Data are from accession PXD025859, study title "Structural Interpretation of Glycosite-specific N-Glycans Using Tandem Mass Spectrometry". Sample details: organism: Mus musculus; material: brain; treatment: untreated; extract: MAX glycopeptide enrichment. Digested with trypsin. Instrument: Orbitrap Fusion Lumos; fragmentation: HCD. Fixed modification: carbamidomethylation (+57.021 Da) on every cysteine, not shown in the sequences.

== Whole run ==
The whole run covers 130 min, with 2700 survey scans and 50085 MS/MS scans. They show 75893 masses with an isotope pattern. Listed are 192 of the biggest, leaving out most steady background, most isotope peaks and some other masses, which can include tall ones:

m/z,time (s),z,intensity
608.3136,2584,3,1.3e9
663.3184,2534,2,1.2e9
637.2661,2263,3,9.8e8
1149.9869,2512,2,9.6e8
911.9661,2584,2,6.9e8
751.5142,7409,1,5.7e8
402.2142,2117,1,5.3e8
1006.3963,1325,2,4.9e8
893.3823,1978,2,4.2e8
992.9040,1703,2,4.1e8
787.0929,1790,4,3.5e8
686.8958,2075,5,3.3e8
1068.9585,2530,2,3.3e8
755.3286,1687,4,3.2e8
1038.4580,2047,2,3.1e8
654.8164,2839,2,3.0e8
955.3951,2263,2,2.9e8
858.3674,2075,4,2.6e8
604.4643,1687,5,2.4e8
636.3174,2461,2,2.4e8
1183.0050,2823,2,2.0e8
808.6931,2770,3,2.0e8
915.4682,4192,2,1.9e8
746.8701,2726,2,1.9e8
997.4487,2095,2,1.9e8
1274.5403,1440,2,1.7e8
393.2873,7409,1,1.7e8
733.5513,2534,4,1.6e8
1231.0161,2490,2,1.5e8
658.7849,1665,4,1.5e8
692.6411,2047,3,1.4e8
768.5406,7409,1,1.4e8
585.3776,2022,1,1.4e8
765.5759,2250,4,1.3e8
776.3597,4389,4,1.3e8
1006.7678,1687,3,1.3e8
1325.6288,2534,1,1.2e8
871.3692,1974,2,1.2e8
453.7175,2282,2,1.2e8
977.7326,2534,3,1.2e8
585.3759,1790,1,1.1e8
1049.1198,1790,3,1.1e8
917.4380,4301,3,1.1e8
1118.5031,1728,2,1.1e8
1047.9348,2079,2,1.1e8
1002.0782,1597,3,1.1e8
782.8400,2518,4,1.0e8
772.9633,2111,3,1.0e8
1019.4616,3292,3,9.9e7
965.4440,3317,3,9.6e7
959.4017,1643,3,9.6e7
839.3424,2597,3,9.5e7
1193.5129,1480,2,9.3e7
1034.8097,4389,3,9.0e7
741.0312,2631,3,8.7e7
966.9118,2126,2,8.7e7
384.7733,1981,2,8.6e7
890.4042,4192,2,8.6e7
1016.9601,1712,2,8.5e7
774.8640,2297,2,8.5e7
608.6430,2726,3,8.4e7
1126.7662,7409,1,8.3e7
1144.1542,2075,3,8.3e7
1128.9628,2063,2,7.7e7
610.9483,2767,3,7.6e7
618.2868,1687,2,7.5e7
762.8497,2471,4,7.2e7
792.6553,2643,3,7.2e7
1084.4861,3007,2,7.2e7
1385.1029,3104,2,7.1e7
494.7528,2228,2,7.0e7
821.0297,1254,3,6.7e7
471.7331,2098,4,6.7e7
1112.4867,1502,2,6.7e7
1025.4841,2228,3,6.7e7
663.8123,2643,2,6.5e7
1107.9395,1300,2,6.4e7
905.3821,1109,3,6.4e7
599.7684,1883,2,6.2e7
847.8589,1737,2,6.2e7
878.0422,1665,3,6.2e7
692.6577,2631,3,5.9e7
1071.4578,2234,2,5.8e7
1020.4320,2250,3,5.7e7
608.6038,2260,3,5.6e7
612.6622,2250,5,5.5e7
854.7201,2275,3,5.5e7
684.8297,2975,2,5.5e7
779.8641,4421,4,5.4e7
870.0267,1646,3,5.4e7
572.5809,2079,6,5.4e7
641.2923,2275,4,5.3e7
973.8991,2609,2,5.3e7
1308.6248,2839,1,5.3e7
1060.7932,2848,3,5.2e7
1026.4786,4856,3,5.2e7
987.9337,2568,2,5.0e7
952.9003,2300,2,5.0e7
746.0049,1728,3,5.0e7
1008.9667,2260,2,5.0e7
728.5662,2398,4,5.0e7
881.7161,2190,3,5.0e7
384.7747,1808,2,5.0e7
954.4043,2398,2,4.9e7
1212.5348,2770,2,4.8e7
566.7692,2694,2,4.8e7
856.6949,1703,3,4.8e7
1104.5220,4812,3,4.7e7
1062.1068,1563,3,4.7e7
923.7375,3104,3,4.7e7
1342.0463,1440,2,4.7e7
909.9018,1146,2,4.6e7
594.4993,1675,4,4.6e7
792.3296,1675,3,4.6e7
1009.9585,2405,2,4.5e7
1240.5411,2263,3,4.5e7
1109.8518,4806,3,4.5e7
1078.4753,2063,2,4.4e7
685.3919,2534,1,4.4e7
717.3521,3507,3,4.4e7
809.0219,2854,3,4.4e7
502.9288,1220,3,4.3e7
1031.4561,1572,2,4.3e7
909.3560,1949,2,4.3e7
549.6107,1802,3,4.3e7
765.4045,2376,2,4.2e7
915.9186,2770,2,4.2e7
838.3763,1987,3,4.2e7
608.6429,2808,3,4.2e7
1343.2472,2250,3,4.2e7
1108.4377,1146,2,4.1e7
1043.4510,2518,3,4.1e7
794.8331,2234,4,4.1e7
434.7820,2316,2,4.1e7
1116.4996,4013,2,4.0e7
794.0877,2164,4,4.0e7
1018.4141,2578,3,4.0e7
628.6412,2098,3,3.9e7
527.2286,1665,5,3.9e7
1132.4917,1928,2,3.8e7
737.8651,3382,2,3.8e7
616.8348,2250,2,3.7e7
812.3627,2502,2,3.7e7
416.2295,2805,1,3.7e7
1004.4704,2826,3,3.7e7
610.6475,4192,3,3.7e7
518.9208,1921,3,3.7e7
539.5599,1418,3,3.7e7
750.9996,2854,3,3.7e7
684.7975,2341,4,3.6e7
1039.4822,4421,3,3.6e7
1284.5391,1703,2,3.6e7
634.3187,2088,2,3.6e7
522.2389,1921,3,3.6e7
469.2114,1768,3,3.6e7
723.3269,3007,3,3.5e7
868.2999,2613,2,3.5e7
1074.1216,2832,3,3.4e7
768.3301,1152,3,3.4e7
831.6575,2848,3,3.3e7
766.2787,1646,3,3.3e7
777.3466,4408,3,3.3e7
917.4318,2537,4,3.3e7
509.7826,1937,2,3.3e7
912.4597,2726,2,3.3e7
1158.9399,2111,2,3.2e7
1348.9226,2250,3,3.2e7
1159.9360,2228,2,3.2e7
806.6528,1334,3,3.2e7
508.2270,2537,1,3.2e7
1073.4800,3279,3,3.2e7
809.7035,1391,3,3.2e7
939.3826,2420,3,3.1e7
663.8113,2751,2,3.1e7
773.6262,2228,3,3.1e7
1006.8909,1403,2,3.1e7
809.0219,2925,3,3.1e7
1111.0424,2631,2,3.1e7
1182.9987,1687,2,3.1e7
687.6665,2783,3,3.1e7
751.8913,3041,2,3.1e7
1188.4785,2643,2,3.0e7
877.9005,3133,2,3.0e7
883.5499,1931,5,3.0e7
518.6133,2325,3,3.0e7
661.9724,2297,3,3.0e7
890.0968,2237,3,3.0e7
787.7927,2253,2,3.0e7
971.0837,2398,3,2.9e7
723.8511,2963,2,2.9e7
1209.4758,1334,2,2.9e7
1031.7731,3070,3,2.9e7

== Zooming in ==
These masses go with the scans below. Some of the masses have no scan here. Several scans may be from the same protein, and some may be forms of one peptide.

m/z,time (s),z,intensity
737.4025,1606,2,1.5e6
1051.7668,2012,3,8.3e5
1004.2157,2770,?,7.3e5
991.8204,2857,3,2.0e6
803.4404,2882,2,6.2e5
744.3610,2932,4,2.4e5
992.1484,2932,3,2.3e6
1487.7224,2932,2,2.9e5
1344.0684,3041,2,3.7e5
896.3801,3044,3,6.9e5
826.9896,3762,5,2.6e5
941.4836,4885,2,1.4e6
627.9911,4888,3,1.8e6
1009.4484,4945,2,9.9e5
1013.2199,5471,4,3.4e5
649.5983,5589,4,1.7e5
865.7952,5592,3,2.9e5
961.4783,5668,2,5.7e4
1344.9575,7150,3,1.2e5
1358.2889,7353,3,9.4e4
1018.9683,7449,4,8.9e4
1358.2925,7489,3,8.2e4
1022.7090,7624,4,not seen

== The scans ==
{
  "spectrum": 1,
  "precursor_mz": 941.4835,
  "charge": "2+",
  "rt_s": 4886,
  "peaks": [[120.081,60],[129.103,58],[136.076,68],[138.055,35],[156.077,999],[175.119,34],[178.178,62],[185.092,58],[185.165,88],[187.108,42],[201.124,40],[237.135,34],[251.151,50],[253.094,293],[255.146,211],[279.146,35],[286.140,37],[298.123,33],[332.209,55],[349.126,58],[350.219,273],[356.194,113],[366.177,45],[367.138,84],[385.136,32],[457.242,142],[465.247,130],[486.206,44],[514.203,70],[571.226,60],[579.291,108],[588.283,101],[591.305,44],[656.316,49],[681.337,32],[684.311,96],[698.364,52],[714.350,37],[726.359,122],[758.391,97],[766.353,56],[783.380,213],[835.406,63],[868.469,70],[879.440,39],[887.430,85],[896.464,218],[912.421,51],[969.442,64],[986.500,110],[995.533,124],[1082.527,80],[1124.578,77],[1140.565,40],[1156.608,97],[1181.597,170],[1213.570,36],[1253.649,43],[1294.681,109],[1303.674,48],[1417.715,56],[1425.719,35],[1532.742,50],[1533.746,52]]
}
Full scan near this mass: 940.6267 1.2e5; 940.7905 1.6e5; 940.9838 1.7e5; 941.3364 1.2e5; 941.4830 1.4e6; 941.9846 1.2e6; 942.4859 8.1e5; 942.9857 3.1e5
Best candidate: VIHDNFGIVEGLMTTVH
P(correct): 0.99
Interpreted peaks: y1 = 156.077, y2 = 255.146, y3 = 356.194, y4 = 457.242, y5 = 588.283, y7 = 758.391, y8 = 887.430, y9 = 986.500, y11 = 1156.608, y12 = 1303.674, y13 = 1417.715, y14 = 1532.742, y15++ = 835.406, b3 = 350.219, b4 = 465.247, b5 = 579.291, b6 = 726.359, b7 = 783.380, b8 = 896.464, b9 = 995.533, b10 = 1124.578, b11 = 1181.597, b11++ = 591.305, b12 = 1294.681, b13 = 1425.719, y2-H2O = 237.135, b3-H2O = 332.209, b7-NH3 = 766.353, b8-NH3 = 879.440, a2 = 185.165, a6 = 698.364, a8 = 868.469, TV internal = 201.124, IH internal = 251.151, HD internal = 253.094, VEG internal = 286.140, IHD internal = 366.177, HDN internal = 367.138, HDNF internal = 514.203, immonium F = 120.081, y14 iso1 = 1533.746

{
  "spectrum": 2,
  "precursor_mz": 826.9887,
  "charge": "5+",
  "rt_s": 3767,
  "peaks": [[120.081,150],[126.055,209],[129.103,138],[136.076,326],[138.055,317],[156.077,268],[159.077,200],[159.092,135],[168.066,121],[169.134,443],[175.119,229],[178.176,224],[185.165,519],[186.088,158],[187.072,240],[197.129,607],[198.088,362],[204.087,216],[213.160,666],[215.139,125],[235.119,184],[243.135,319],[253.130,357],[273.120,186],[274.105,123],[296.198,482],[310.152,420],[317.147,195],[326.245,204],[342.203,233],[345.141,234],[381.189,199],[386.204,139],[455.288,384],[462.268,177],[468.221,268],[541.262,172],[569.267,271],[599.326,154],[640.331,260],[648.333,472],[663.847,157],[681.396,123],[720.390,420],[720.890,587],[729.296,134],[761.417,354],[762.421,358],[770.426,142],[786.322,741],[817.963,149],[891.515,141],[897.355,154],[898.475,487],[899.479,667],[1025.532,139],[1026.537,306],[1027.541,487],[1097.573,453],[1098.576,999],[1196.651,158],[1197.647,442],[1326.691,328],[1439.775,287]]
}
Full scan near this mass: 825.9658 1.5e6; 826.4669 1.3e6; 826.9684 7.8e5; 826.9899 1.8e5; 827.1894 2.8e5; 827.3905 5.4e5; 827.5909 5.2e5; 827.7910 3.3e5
Best candidate: no peptide assigned

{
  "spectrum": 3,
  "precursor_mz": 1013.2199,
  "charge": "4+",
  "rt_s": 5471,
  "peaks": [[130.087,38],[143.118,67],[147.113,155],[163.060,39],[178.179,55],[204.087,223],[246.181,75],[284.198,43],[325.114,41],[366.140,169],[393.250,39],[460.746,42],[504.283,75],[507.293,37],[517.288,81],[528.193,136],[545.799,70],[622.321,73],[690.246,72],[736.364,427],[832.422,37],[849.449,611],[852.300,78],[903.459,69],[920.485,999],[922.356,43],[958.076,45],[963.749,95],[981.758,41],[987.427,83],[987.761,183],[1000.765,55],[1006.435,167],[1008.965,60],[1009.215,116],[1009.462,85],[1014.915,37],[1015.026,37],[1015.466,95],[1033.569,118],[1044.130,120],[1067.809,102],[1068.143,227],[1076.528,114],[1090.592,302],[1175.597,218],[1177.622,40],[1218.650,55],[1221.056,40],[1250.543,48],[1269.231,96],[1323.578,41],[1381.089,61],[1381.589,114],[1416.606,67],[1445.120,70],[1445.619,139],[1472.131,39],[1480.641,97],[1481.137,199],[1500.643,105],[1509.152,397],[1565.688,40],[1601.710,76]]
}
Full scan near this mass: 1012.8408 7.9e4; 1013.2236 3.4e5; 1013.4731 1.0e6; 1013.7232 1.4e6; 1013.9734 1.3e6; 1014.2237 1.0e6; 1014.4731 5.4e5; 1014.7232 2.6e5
Best candidate: GILGYTEDQVVSCDFNSNSHSSTFDAGAGIALNDNFVK
P(correct): 0.99
Interpreted peaks: y1 = 147.113, y2 = 246.181, y3 = 393.250, y4 = 507.293, y5 = 622.321, y6 = 736.364, y7 = 849.449, y8 = 920.485, y8++ = 460.746, y9 = 1033.569, y9++ = 517.288, y10 = 1090.592, y10++ = 545.799, y12 = 1218.650, b3 = 284.198, b5 = 504.283, b10 = 1076.528, b11 = 1175.597, b24++ = 1323.578, b25++ = 1381.089, b26++ = 1416.606, b27++ = 1445.120, b28++ = 1480.641, b29++ = 1509.152, b30++ = 1565.688, y1-NH3 = 130.087, y7-NH3 = 832.422, y8-NH3 = 903.459, b28-NH3++ = 1472.131, b29-NH3++ = 1500.643, a2 = 143.118, precursor-NH3++++ = 1008.965, precursor-NH3++++ iso1 = 1009.215, precursor-NH3++++ iso2 = 1009.462, b25++ iso1 = 1381.589, b27++ iso1 = 1445.619, b28++ iso1 = 1481.137

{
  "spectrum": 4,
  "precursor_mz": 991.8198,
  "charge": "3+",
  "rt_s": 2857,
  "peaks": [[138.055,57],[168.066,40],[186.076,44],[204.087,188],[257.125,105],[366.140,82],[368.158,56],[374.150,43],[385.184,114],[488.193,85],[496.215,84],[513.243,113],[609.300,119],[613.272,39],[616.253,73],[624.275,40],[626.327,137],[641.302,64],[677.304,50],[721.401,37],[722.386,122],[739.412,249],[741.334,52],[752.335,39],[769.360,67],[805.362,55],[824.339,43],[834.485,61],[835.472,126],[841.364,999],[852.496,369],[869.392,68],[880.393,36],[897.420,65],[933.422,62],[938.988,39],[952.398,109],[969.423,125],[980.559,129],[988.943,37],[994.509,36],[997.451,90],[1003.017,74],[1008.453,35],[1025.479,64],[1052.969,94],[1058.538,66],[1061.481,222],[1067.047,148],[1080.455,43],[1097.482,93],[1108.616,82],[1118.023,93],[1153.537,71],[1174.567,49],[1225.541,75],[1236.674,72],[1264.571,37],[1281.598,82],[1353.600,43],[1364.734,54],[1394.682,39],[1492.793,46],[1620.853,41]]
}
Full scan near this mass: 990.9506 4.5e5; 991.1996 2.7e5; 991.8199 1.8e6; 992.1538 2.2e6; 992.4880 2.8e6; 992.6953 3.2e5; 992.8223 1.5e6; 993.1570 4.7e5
Best candidate: QQQQLLIQQQQQQQQQQPQQNHMS
P(correct): 0.99
Interpreted peaks: y3 = 374.150, y4 = 488.193, y5 = 616.253, y7 = 841.364, y8 = 969.423, y9 = 1097.482, y10 = 1225.541, y10++ = 613.272, y11 = 1353.600, y11++ = 677.304, y12++ = 741.334, y13++ = 805.362, y14++ = 869.392, y15++ = 933.422, y16++ = 997.451, y17++ = 1061.481, y18++ = 1118.023, y19++ = 1174.567, b2 = 257.125, b3 = 385.184, b4 = 513.243, b5 = 626.327, b6 = 739.412, b7 = 852.496, b8 = 980.559, b9 = 1108.616, b10 = 1236.674, b11 = 1364.734, b12 = 1492.793, b13 = 1620.853, y7-NH3 = 824.339, y8-NH3 = 952.398, y9-NH3 = 1080.455, y16-NH3++ = 988.943, y17-NH3++ = 1052.969, b3-NH3 = 368.158, b4-NH3 = 496.215, b5-NH3 = 609.300, b6-H2O = 721.401, b6-NH3 = 722.386, b7-H2O = 834.485, b7-NH3 = 835.472

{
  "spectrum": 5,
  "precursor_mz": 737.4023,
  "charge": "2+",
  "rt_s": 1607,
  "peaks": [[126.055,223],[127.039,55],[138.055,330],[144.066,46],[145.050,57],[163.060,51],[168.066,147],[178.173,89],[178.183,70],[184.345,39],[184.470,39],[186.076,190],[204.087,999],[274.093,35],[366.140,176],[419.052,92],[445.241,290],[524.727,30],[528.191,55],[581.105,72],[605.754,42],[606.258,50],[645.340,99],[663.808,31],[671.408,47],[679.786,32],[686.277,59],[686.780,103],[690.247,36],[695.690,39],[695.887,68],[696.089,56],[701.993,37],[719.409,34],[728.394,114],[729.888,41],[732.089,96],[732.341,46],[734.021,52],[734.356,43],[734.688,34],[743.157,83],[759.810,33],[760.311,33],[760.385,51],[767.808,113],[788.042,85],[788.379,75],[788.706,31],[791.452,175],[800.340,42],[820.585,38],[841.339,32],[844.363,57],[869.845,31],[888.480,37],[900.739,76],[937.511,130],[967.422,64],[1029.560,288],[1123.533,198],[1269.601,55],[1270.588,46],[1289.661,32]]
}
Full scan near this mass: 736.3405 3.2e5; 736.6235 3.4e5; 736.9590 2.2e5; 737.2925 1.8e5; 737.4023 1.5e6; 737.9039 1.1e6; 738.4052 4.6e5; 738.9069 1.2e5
Best candidate: AITATQKTVDGPSGK
P(correct): 0.35
Interpreted peaks: y5 = 445.241, y8 = 760.385, y9 = 888.480, y13 = 1289.661, y13++ = 645.340, b10 = 1029.560, precursor-H2O++ = 728.394

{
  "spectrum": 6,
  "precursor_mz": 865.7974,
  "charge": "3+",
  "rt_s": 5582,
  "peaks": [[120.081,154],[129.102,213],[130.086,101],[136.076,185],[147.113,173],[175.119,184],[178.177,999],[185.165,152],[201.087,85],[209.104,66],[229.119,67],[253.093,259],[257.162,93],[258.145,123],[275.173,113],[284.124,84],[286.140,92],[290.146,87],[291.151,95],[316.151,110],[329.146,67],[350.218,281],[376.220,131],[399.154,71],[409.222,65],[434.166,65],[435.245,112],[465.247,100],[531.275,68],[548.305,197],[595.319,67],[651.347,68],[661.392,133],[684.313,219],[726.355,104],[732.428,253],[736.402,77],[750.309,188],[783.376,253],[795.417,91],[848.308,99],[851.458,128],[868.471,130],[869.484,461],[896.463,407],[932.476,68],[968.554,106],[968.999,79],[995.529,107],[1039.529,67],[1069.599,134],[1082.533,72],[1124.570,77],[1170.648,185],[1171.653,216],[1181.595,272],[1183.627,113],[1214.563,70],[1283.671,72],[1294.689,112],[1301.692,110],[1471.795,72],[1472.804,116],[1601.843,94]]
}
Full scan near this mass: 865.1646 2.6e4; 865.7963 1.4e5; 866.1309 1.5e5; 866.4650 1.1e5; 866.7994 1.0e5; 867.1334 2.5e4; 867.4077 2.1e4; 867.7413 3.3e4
Relative to scan 1, this peptide measures about 713.42 Da heavier. The peaks in common include that scan's b4, b6, b7, b8, b9, b10, b11 and b12. Shifted by that mass: scan 1's y1 to 869.484 (y8 here), y2 to 968.554 (y9 here), y3 to 1069.599 (y10 here), y4 to 1170.648 (y11 here), y5 to 1301.692 (y12 here).
Best candidate: VIHDNFGIVEGLMTTVHAITATQK
P(correct): 0.99
Interpreted peaks: y1 = 147.113, y2 = 275.173, y3 = 376.220, y5 = 548.305, y6 = 661.392, y7 = 732.428, y8 = 869.484, y8++ = 435.245, y9 = 968.554, y10 = 1069.599, y11 = 1170.648, y12 = 1301.692, y12++ = 651.347, y14 = 1471.795, y14++ = 736.402, b3 = 350.218, b4 = 465.247, b5++ = 290.146, b6 = 726.355, b7 = 783.376, b8 = 896.463, b9 = 995.529, b10 = 1124.570, b11 = 1181.595, b12 = 1294.689, b17++ = 932.476, y1-H2O = 129.102, y1-NH3 = 130.086, y2-H2O = 257.162, y2-NH3 = 258.145, y5-NH3 = 531.275, y12-H2O = 1283.671, a2 = 185.165, a8 = 868.471, HA internal = 209.104, VE internal = 229.119, HD internal = 253.093, VEG internal = 286.140, TVHA internal = 409.222, DNFG internal = 434.166, immonium F = 120.081, y11 iso1 = 1171.653, y14 iso1 = 1472.804

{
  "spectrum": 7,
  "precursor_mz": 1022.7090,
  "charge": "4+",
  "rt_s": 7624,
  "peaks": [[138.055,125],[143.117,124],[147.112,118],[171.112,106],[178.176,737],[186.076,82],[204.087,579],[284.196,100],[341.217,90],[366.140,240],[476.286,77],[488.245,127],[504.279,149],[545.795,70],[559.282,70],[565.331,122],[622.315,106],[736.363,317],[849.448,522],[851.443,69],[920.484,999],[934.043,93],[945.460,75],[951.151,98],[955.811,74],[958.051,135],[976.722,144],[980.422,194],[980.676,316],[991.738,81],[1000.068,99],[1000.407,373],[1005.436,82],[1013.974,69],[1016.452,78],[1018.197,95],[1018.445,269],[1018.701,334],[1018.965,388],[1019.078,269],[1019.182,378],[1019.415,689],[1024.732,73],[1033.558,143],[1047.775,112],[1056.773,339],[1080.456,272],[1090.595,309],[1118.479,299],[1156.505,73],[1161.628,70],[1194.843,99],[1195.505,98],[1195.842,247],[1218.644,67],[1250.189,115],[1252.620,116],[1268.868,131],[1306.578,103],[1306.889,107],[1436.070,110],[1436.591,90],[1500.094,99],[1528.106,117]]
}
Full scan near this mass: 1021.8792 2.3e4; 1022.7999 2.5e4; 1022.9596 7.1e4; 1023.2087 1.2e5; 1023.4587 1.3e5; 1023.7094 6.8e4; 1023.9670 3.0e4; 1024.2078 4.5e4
Best candidate: GILGYTEDQVVSCDFNSNSHSSTFDAGAGIALNDNFVK, carrying a calcium ion in place of two protons (+37.947 Da) at an undetermined site
P(correct): 0.40
Interpreted peaks: y1 = 147.112, y5 = 622.315, y6 = 736.363, y7 = 849.448, y8 = 920.484, y9 = 1033.558, y10 = 1090.595, y10++ = 545.795, y11 = 1161.628, y12 = 1218.644, y33+++ = 1195.505, y35+++ = 1268.868, y36+++ = 1306.578, b2 = 171.112, b3 = 284.196, b4 = 341.217, b5 = 504.279, b29++ = 1528.106, a2 = 143.117, a5 = 476.286, precursor-H2O++++ = 1018.197, precursor-NH3++++ = 1018.445, precursor-NH3++++ iso1 = 1018.701, y33+++ iso1 = 1195.842

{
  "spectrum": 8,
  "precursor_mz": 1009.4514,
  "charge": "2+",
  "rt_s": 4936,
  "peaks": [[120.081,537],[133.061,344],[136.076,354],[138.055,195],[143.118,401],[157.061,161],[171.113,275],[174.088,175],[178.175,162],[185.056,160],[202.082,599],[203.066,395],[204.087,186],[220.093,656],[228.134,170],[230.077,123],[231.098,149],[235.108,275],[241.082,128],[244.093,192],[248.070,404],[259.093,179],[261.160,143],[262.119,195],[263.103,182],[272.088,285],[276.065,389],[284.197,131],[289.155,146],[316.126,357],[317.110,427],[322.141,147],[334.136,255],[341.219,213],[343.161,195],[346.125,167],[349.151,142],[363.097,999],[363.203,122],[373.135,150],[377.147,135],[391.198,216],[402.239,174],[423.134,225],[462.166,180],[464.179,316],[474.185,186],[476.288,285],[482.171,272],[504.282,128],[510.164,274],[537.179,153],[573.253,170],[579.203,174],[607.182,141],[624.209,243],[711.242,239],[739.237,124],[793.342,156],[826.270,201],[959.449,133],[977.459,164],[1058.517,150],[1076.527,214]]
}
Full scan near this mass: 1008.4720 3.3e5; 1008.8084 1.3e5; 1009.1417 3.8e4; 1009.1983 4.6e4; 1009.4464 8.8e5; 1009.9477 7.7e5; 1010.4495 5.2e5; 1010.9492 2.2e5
Against scan 3, this peptide measures about 2031.96 Da lighter. The peaks in common include scan 3's b3, b5 and b10.
Best candidate: GILGYTEDQVVSCDFNSN
P(correct): 0.99
Interpreted peaks: y1 = 133.061, y2 = 220.093, y3 = 334.136, b2 = 171.113, b3 = 284.197, b4 = 341.219, b5 = 504.282, b9 = 977.459, b10 = 1076.527, y2-H2O = 202.082, y2-NH3 = 203.066, y3-H2O = 316.126, y3-NH3 = 317.110, y4-NH3 = 464.179, y5-NH3 = 579.203, y6-NH3 = 739.237, y7-NH3 = 826.270, b9-H2O = 959.449, b10-H2O = 1058.517, a2 = 143.118, a5 = 476.288, QV internal = 228.134, TE internal = 231.098, DF-CO internal = 235.108, DQ internal = 244.093, SC internal = 248.070, FN internal = 262.119, DF internal = 263.103, CD internal = 276.065, GYT internal = 322.141, DQV internal = 343.161, TED internal = 346.125, FNS internal = 349.151, SCD internal = 363.097, EDQ internal = 373.135, DFN internal = 377.147, CDF internal = 423.134, VSCD internal = 462.166, TEDQ internal = 474.185, SCDF internal = 510.164, CDFN internal = 537.179, immonium F = 120.081, immonium Y = 136.076

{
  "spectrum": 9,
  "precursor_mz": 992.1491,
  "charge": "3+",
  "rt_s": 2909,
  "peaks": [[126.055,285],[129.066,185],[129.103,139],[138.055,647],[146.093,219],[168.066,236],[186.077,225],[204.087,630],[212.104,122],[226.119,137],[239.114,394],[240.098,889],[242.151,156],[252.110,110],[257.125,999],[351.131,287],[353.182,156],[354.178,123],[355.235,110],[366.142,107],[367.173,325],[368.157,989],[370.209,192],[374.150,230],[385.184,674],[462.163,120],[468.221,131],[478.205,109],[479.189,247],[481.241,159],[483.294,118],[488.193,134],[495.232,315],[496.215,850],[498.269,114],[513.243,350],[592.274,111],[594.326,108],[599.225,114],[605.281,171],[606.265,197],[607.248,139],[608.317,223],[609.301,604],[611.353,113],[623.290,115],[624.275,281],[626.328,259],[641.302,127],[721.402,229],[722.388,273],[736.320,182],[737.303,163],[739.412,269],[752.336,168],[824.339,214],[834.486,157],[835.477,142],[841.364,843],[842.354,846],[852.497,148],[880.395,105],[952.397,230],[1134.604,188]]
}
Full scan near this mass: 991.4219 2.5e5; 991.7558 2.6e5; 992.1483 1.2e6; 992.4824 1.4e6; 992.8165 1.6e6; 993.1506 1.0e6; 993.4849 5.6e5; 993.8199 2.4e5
Best candidate: QQQQLLIQQQQQQ[Deamidated]QQQQPQQNHMS
P(correct): 0.10
Next best: QQQQLLIQQQQQQQ[Deamidated]QQQPQQNHMS (prob. 0.10); QQQQLLIQQQQQQQQ[Deamidated]QQPQQNHMS (prob. 0.10); QQQQLLIQQQQQ[Deamidated]QQQQQPQQNHMS (prob. 0.10)
Too few site-determining ions to place the modification firmly.
Interpreted peaks for the first candidate: y3 = 374.150, y4 = 488.193, y7 = 841.364, b2 = 257.125, b3 = 385.184, b4 = 513.243, b5 = 626.328, b6 = 739.412, b7 = 852.497, y5-NH3 = 599.225, y7-NH3 = 824.339, y8-NH3 = 952.397, b2-H2O = 239.114, b2-NH3 = 240.098, b3-H2O = 367.173, b3-NH3 = 368.157, b4-H2O = 495.232, b4-NH3 = 496.215, b5-H2O = 608.317, b5-NH3 = 609.301, b6-H2O = 721.402, b6-NH3 = 722.388, b7-H2O = 834.486, b7-NH3 = 835.477, QP internal = 226.119, QL internal = 242.151, NH internal = 252.110, QQP internal = 354.178, QLL internal = 355.235, QQL internal = 370.209, PQQN internal = 468.221, QQLL internal = 483.294, QQQL internal = 498.269, PQQNH internal = 605.281, PQQNHM internal = 736.320

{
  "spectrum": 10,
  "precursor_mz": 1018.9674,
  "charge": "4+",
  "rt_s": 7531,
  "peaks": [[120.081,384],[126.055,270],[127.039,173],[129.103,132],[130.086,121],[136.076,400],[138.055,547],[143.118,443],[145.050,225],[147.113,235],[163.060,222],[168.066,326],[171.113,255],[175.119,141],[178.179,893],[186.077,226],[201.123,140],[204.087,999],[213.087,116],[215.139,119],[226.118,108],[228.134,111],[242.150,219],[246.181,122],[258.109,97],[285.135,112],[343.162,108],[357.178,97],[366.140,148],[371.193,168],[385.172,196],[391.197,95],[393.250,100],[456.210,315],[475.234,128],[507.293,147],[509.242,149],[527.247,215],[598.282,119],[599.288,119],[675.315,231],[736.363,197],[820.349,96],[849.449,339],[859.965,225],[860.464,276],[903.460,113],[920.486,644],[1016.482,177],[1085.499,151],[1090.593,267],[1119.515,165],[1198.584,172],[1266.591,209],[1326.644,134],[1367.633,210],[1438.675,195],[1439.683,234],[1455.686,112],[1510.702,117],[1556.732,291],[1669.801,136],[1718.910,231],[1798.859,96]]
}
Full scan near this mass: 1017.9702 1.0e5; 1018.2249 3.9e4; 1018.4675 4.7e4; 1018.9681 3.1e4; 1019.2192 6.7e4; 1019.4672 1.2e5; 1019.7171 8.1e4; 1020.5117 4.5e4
Best candidate: ILGYT[Phospho]EDQVVSCDFNSNSHSSTFDAGAGIALNDNFVK
P(correct): 0.15
Next best: ILGYTEDQVVS[Phospho]CDFNSNSHSSTFDAGAGIALNDNFVK (prob. 0.15); ILGYTEDQVVSCDFNS[Phospho]NSHSSTFDAGAGIALNDNFVK (prob. 0.05); ILGY[Phospho]TEDQVVSCDFNSNSHSSTFDAGAGIALNDNFVK (prob. 0.05)
Too few site-determining ions to place the modification firmly.
Interpreted peaks for the first candidate: y1 = 147.113, y2 = 246.181, y3 = 393.250, y4 = 507.293, y6 = 736.363, y7 = 849.449, y8 = 920.486, y10 = 1090.593, y1-H2O = 129.103, y1-NH3 = 130.086, y8-NH3 = 903.460, AGI internal = 242.150, DQV internal = 343.162, immonium F = 120.081, immonium Y = 136.076

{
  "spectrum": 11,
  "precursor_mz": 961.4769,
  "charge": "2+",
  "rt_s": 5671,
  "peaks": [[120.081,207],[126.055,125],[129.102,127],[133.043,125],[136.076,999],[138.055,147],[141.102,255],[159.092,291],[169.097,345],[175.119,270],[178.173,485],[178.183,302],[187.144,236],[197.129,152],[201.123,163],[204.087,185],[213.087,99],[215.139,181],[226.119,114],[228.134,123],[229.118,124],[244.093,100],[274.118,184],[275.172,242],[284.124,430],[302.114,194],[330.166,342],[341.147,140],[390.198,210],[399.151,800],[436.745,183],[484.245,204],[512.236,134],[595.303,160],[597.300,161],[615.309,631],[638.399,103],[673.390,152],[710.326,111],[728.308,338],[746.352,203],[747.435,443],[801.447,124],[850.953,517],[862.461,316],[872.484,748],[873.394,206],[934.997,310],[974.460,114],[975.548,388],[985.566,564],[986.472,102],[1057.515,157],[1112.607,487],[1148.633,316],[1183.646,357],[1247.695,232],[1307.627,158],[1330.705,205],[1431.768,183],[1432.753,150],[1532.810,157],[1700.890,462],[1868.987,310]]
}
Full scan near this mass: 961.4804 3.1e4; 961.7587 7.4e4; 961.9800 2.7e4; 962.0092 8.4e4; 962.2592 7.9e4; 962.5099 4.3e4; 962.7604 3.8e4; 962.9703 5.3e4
Best candidate: TIDWVSFVEVMPQN[Deamidated]QK
P(correct): 0.90
Interpreted peaks: y2 = 275.172, y3 = 390.198, y6 = 746.352, y8 = 974.460, b2 = 215.139, b3 = 330.166, b5 = 615.309, b11 = 1307.627, y1-H2O = 129.102, b2-H2O = 197.129, b5-H2O = 597.300, a2 = 187.144, immonium F = 120.081, immonium W = 159.092

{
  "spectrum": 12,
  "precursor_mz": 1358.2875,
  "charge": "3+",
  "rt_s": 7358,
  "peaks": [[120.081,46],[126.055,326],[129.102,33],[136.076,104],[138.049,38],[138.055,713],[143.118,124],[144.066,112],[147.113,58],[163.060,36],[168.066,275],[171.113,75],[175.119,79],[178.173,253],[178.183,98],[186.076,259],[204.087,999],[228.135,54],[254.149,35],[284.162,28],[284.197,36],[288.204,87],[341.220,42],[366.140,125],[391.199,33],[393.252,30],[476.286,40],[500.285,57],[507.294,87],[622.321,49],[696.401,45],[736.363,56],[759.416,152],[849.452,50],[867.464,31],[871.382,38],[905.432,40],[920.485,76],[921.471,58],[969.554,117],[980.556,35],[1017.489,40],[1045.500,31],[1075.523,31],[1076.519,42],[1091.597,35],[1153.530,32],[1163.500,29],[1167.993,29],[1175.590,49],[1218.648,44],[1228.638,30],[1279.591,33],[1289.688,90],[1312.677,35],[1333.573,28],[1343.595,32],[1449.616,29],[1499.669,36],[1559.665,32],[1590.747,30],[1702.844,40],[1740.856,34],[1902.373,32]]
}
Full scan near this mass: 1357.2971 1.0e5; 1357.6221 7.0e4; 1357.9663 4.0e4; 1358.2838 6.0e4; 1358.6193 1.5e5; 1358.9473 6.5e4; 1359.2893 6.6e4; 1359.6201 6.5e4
Best candidate: ILGYTEDQVVSCDFNSNSHSS[Phospho]TFDAGAGIALNDNFVK
P(correct): 0.15
Next best: ILGYTEDQVVSCDFNSNSHS[Phospho]STFDAGAGIALNDNFVK (prob. 0.15); ILGYTEDQVVSCDFNSNS[Phospho]HSSTFDAGAGIALNDNFVK (prob. 0.15); ILGYTEDQVVS[Phospho]CDFNSNSHSSTFDAGAGIALNDNFVK (prob. 0.10)
Too few site-determining ions to place the modification firmly.
Interpreted peaks for the first candidate: y1 = 147.113, y3 = 393.252, y4 = 507.294, y4++ = 254.149, y5 = 622.321, y6 = 736.363, y7 = 849.452, y8 = 920.485, y12 = 1218.648, y13 = 1289.688, b3 = 284.197, y1-H2O = 129.102, immonium F = 120.081, immonium Y = 136.076

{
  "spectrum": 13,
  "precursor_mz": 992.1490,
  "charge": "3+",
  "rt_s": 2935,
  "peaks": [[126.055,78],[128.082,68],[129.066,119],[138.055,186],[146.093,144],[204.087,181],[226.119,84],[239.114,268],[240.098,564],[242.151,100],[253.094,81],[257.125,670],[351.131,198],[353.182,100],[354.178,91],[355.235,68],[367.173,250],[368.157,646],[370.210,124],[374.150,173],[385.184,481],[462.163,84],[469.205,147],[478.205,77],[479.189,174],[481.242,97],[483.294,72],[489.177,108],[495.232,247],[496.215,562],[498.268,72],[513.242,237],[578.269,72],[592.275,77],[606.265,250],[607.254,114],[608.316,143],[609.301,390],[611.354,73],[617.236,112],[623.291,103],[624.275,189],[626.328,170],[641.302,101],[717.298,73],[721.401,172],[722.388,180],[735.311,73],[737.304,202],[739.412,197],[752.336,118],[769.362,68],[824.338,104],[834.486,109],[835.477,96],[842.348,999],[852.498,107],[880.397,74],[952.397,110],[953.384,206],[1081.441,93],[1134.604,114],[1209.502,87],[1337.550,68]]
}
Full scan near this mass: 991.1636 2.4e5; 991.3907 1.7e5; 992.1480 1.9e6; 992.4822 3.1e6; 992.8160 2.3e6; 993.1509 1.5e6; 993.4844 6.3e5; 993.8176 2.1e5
Relative to scan 4, this peptide measures about 0.99 Da heavier. Shared peaks include that scan's b2, b3, b4, b5, b6, b7 and y3. Shifted by that mass: that scan's y4 to 489.177, y5 to 617.236, y7 to 842.348.
Best candidate: QQQQLLIQQQQQQQQQQPQQN[Deamidated]HMS
P(correct): 0.85
Interpreted peaks: y3 = 374.150, y4 = 489.177, y5 = 617.236, y7 = 842.348, b2 = 257.125, b3 = 385.184, b4 = 513.242, b5 = 626.328, b6 = 739.412, b7 = 852.498, y7-H2O = 824.338, y8-H2O = 952.397, y8-NH3 = 953.384, y9-NH3 = 1081.441, y10-NH3 = 1209.502, y11-NH3 = 1337.550, b2-H2O = 239.114, b2-NH3 = 240.098, b3-H2O = 367.173, b3-NH3 = 368.157, b4-H2O = 495.232, b4-NH3 = 496.215, b5-H2O = 608.316, b5-NH3 = 609.301, b6-H2O = 721.401, b6-NH3 = 722.388, b7-H2O = 834.486, b7-NH3 = 835.477, QP internal = 226.119, QL internal = 242.151, N[Deamidated]H internal = 253.094, QQP internal = 354.178, QLL internal = 355.235, QQL internal = 370.210, PQQN[Deamidated] internal = 469.205, QQLL internal = 483.294, QQQL internal = 498.268, PQQN[Deamidated]H internal = 606.265, PQQN[Deamidated]HM internal = 737.304

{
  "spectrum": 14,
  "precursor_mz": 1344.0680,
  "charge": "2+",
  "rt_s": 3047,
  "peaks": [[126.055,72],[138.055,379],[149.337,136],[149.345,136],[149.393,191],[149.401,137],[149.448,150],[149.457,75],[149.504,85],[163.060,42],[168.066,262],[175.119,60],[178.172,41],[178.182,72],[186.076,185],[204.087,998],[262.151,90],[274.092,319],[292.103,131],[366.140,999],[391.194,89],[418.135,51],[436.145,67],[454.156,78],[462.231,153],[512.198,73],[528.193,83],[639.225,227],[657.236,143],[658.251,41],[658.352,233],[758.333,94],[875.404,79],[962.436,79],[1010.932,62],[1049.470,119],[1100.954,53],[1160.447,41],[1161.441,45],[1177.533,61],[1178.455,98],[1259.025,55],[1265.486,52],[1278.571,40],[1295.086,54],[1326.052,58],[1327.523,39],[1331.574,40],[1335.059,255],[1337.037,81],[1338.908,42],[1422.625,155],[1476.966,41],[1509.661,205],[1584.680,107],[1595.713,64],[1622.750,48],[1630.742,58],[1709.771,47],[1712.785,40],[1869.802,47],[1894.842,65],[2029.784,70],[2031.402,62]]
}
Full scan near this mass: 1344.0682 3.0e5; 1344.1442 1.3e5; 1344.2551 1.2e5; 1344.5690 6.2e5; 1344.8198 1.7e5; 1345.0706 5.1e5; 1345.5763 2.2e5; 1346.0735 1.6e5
Best candidate: GNSLDSDECSLSSGTQSSGCPVAESR
P(correct): 0.99
Interpreted peaks: y1 = 175.119, y2 = 262.151, y3 = 391.194, y4 = 462.231, y6 = 658.352, y8 = 875.404, y9 = 962.436, y10 = 1049.470, y11 = 1177.533, y12 = 1278.571, y14 = 1422.625, y15 = 1509.661, y16 = 1622.750, y17 = 1709.771, y18 = 1869.802, y21++ = 1100.954, b11 = 1178.455, b12 = 1265.486, b20 = 2029.784, b11-H2O = 1160.447, b11-NH3 = 1161.441, precursor-H2O++ = 1335.059

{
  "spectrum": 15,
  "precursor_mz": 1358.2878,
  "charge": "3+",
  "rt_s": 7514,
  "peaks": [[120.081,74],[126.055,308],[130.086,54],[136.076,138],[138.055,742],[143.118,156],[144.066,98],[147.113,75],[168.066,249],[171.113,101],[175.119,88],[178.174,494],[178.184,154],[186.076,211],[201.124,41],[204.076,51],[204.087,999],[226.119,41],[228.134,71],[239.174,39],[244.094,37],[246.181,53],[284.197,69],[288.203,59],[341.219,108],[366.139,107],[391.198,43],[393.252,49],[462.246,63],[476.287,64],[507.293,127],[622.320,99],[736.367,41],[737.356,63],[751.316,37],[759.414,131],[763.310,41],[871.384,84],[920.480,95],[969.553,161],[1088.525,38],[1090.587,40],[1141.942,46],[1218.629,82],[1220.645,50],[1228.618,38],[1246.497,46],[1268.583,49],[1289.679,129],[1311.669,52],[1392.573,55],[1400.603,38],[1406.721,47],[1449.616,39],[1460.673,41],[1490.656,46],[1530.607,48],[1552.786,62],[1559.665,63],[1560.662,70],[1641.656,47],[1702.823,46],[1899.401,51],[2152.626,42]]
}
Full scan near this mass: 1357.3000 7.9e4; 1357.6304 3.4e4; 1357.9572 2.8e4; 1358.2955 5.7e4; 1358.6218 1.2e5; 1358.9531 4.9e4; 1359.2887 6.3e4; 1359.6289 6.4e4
Best candidate: ILGYTEDQVVSCDFNSNSHSS[Phospho]TFDAGAGIALNDNFVK
P(correct): 0.20
Next best: ILGYTEDQVVSCDFNSNSHS[Phospho]STFDAGAGIALNDNFVK (prob. 0.15); ILGYTEDQVVSCDFNSNS[Phospho]HSSTFDAGAGIALNDNFVK (prob. 0.15); ILGYTEDQVVSCDFNSNSHSST[Phospho]FDAGAGIALNDNFVK (prob. 0.10)
Too few site-determining ions to place the modification firmly.
Interpreted peaks for the first candidate: y1 = 147.113, y2 = 246.181, y3 = 393.252, y4 = 507.293, y5 = 622.320, y6 = 736.367, y8 = 920.480, y10 = 1090.587, y12 = 1218.629, y13 = 1289.679, b3 = 284.197, b24++ = 1392.573, y1-NH3 = 130.086, immonium F = 120.081, immonium Y = 136.076

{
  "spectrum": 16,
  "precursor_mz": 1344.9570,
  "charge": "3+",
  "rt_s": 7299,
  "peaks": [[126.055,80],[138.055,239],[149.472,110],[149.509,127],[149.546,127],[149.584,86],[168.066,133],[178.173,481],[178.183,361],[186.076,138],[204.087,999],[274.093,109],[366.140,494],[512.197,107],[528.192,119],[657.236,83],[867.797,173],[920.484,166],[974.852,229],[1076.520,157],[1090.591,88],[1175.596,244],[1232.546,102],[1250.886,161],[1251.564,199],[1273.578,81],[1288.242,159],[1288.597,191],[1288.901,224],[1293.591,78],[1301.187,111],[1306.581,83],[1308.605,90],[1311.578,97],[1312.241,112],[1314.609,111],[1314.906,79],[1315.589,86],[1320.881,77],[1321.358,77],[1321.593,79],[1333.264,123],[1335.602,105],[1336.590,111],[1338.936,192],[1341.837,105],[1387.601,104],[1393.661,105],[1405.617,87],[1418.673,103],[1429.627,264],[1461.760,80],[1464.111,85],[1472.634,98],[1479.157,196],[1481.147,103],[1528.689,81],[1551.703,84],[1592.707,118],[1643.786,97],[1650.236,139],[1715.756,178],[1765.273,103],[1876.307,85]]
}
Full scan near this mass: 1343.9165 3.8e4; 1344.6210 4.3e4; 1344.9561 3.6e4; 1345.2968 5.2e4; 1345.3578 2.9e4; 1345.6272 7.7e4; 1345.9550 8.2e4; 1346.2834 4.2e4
Best candidate: unassigned

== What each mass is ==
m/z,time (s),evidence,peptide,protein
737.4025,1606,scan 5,AITATQKTVDGPSGK (only a guess),"Gapdh, if the peptide is right"
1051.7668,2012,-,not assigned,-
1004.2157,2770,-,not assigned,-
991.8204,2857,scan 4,QQQQLLIQQQQQQQQQQPQQNHMS,Lin7a
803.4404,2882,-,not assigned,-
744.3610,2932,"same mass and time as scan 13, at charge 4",QQQQLLIQQQQQQQQQQPQQN[Deamidated]HMS,Lin7a
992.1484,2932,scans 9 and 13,QQQQLLIQQQQQQQQQQPQQN[Deamidated]HMS,Lin7a
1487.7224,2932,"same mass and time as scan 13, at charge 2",QQQQLLIQQQQQQQQQQPQQN[Deamidated]HMS,Lin7a
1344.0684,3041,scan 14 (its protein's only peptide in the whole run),GNSLDSDECSLSSGTQSSGCPVAESR,Tiam2 (rests on one peptide)
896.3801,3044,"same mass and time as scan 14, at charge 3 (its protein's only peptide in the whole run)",GNSLDSDECSLSSGTQSSGCPVAESR,Tiam2 (rests on one peptide)
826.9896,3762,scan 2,not assigned,-
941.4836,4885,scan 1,VIHDNFGIVEGLMTTVH,Gapdh
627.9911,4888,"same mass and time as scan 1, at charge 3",VIHDNFGIVEGLMTTVH,Gapdh
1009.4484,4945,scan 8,GILGYTEDQVVSCDFNSN,Gapdh
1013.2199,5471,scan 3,GILGYTEDQVVSCDFNSNSHSSTFDAGAGIALNDNFVK,Gapdh
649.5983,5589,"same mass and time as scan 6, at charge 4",VIHDNFGIVEGLMTTVHAITATQK,Gapdh
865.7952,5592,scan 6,VIHDNFGIVEGLMTTVHAITATQK,Gapdh
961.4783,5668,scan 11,TIDWVSFVEVMPQN[Deamidated]QK,Atp5pd
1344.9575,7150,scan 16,not assigned,-
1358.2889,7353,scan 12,ILGYTEDQVVSCDFNSNSHSS[Phospho]TFDAGAGIALNDNFVK (only a guess),"Gapdh, if the peptide is right"
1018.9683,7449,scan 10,ILGYT[Phospho]EDQVVSCDFNSNSHSSTFDAGAGIALNDNFVK (only a guess),"Gapdh, if the peptide is right"
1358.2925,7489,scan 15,ILGYTEDQVVSCDFNSNSHSS[Phospho]TFDAGAGIALNDNFVK (only a guess),"Gapdh, if the peptide is right"
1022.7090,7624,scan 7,GILGYTEDQVVSCDFNSNSHSSTFDAGAGIALNDNFVK with a calcium ion in place of two protons (+37.947 Da); the site is not settled (only a guess),"Gapdh, if the peptide is right"

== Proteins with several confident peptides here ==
- Scans 1, 3, 6 and 8: 4 peptides of Glyceraldehyde-3-phosphate dehydrogenase (Gapdh, P16858). These scans cover residues 161-184 and 270-307 of its 333 residues. Scans 5, 7, 10, 12 and 15 may belong here too.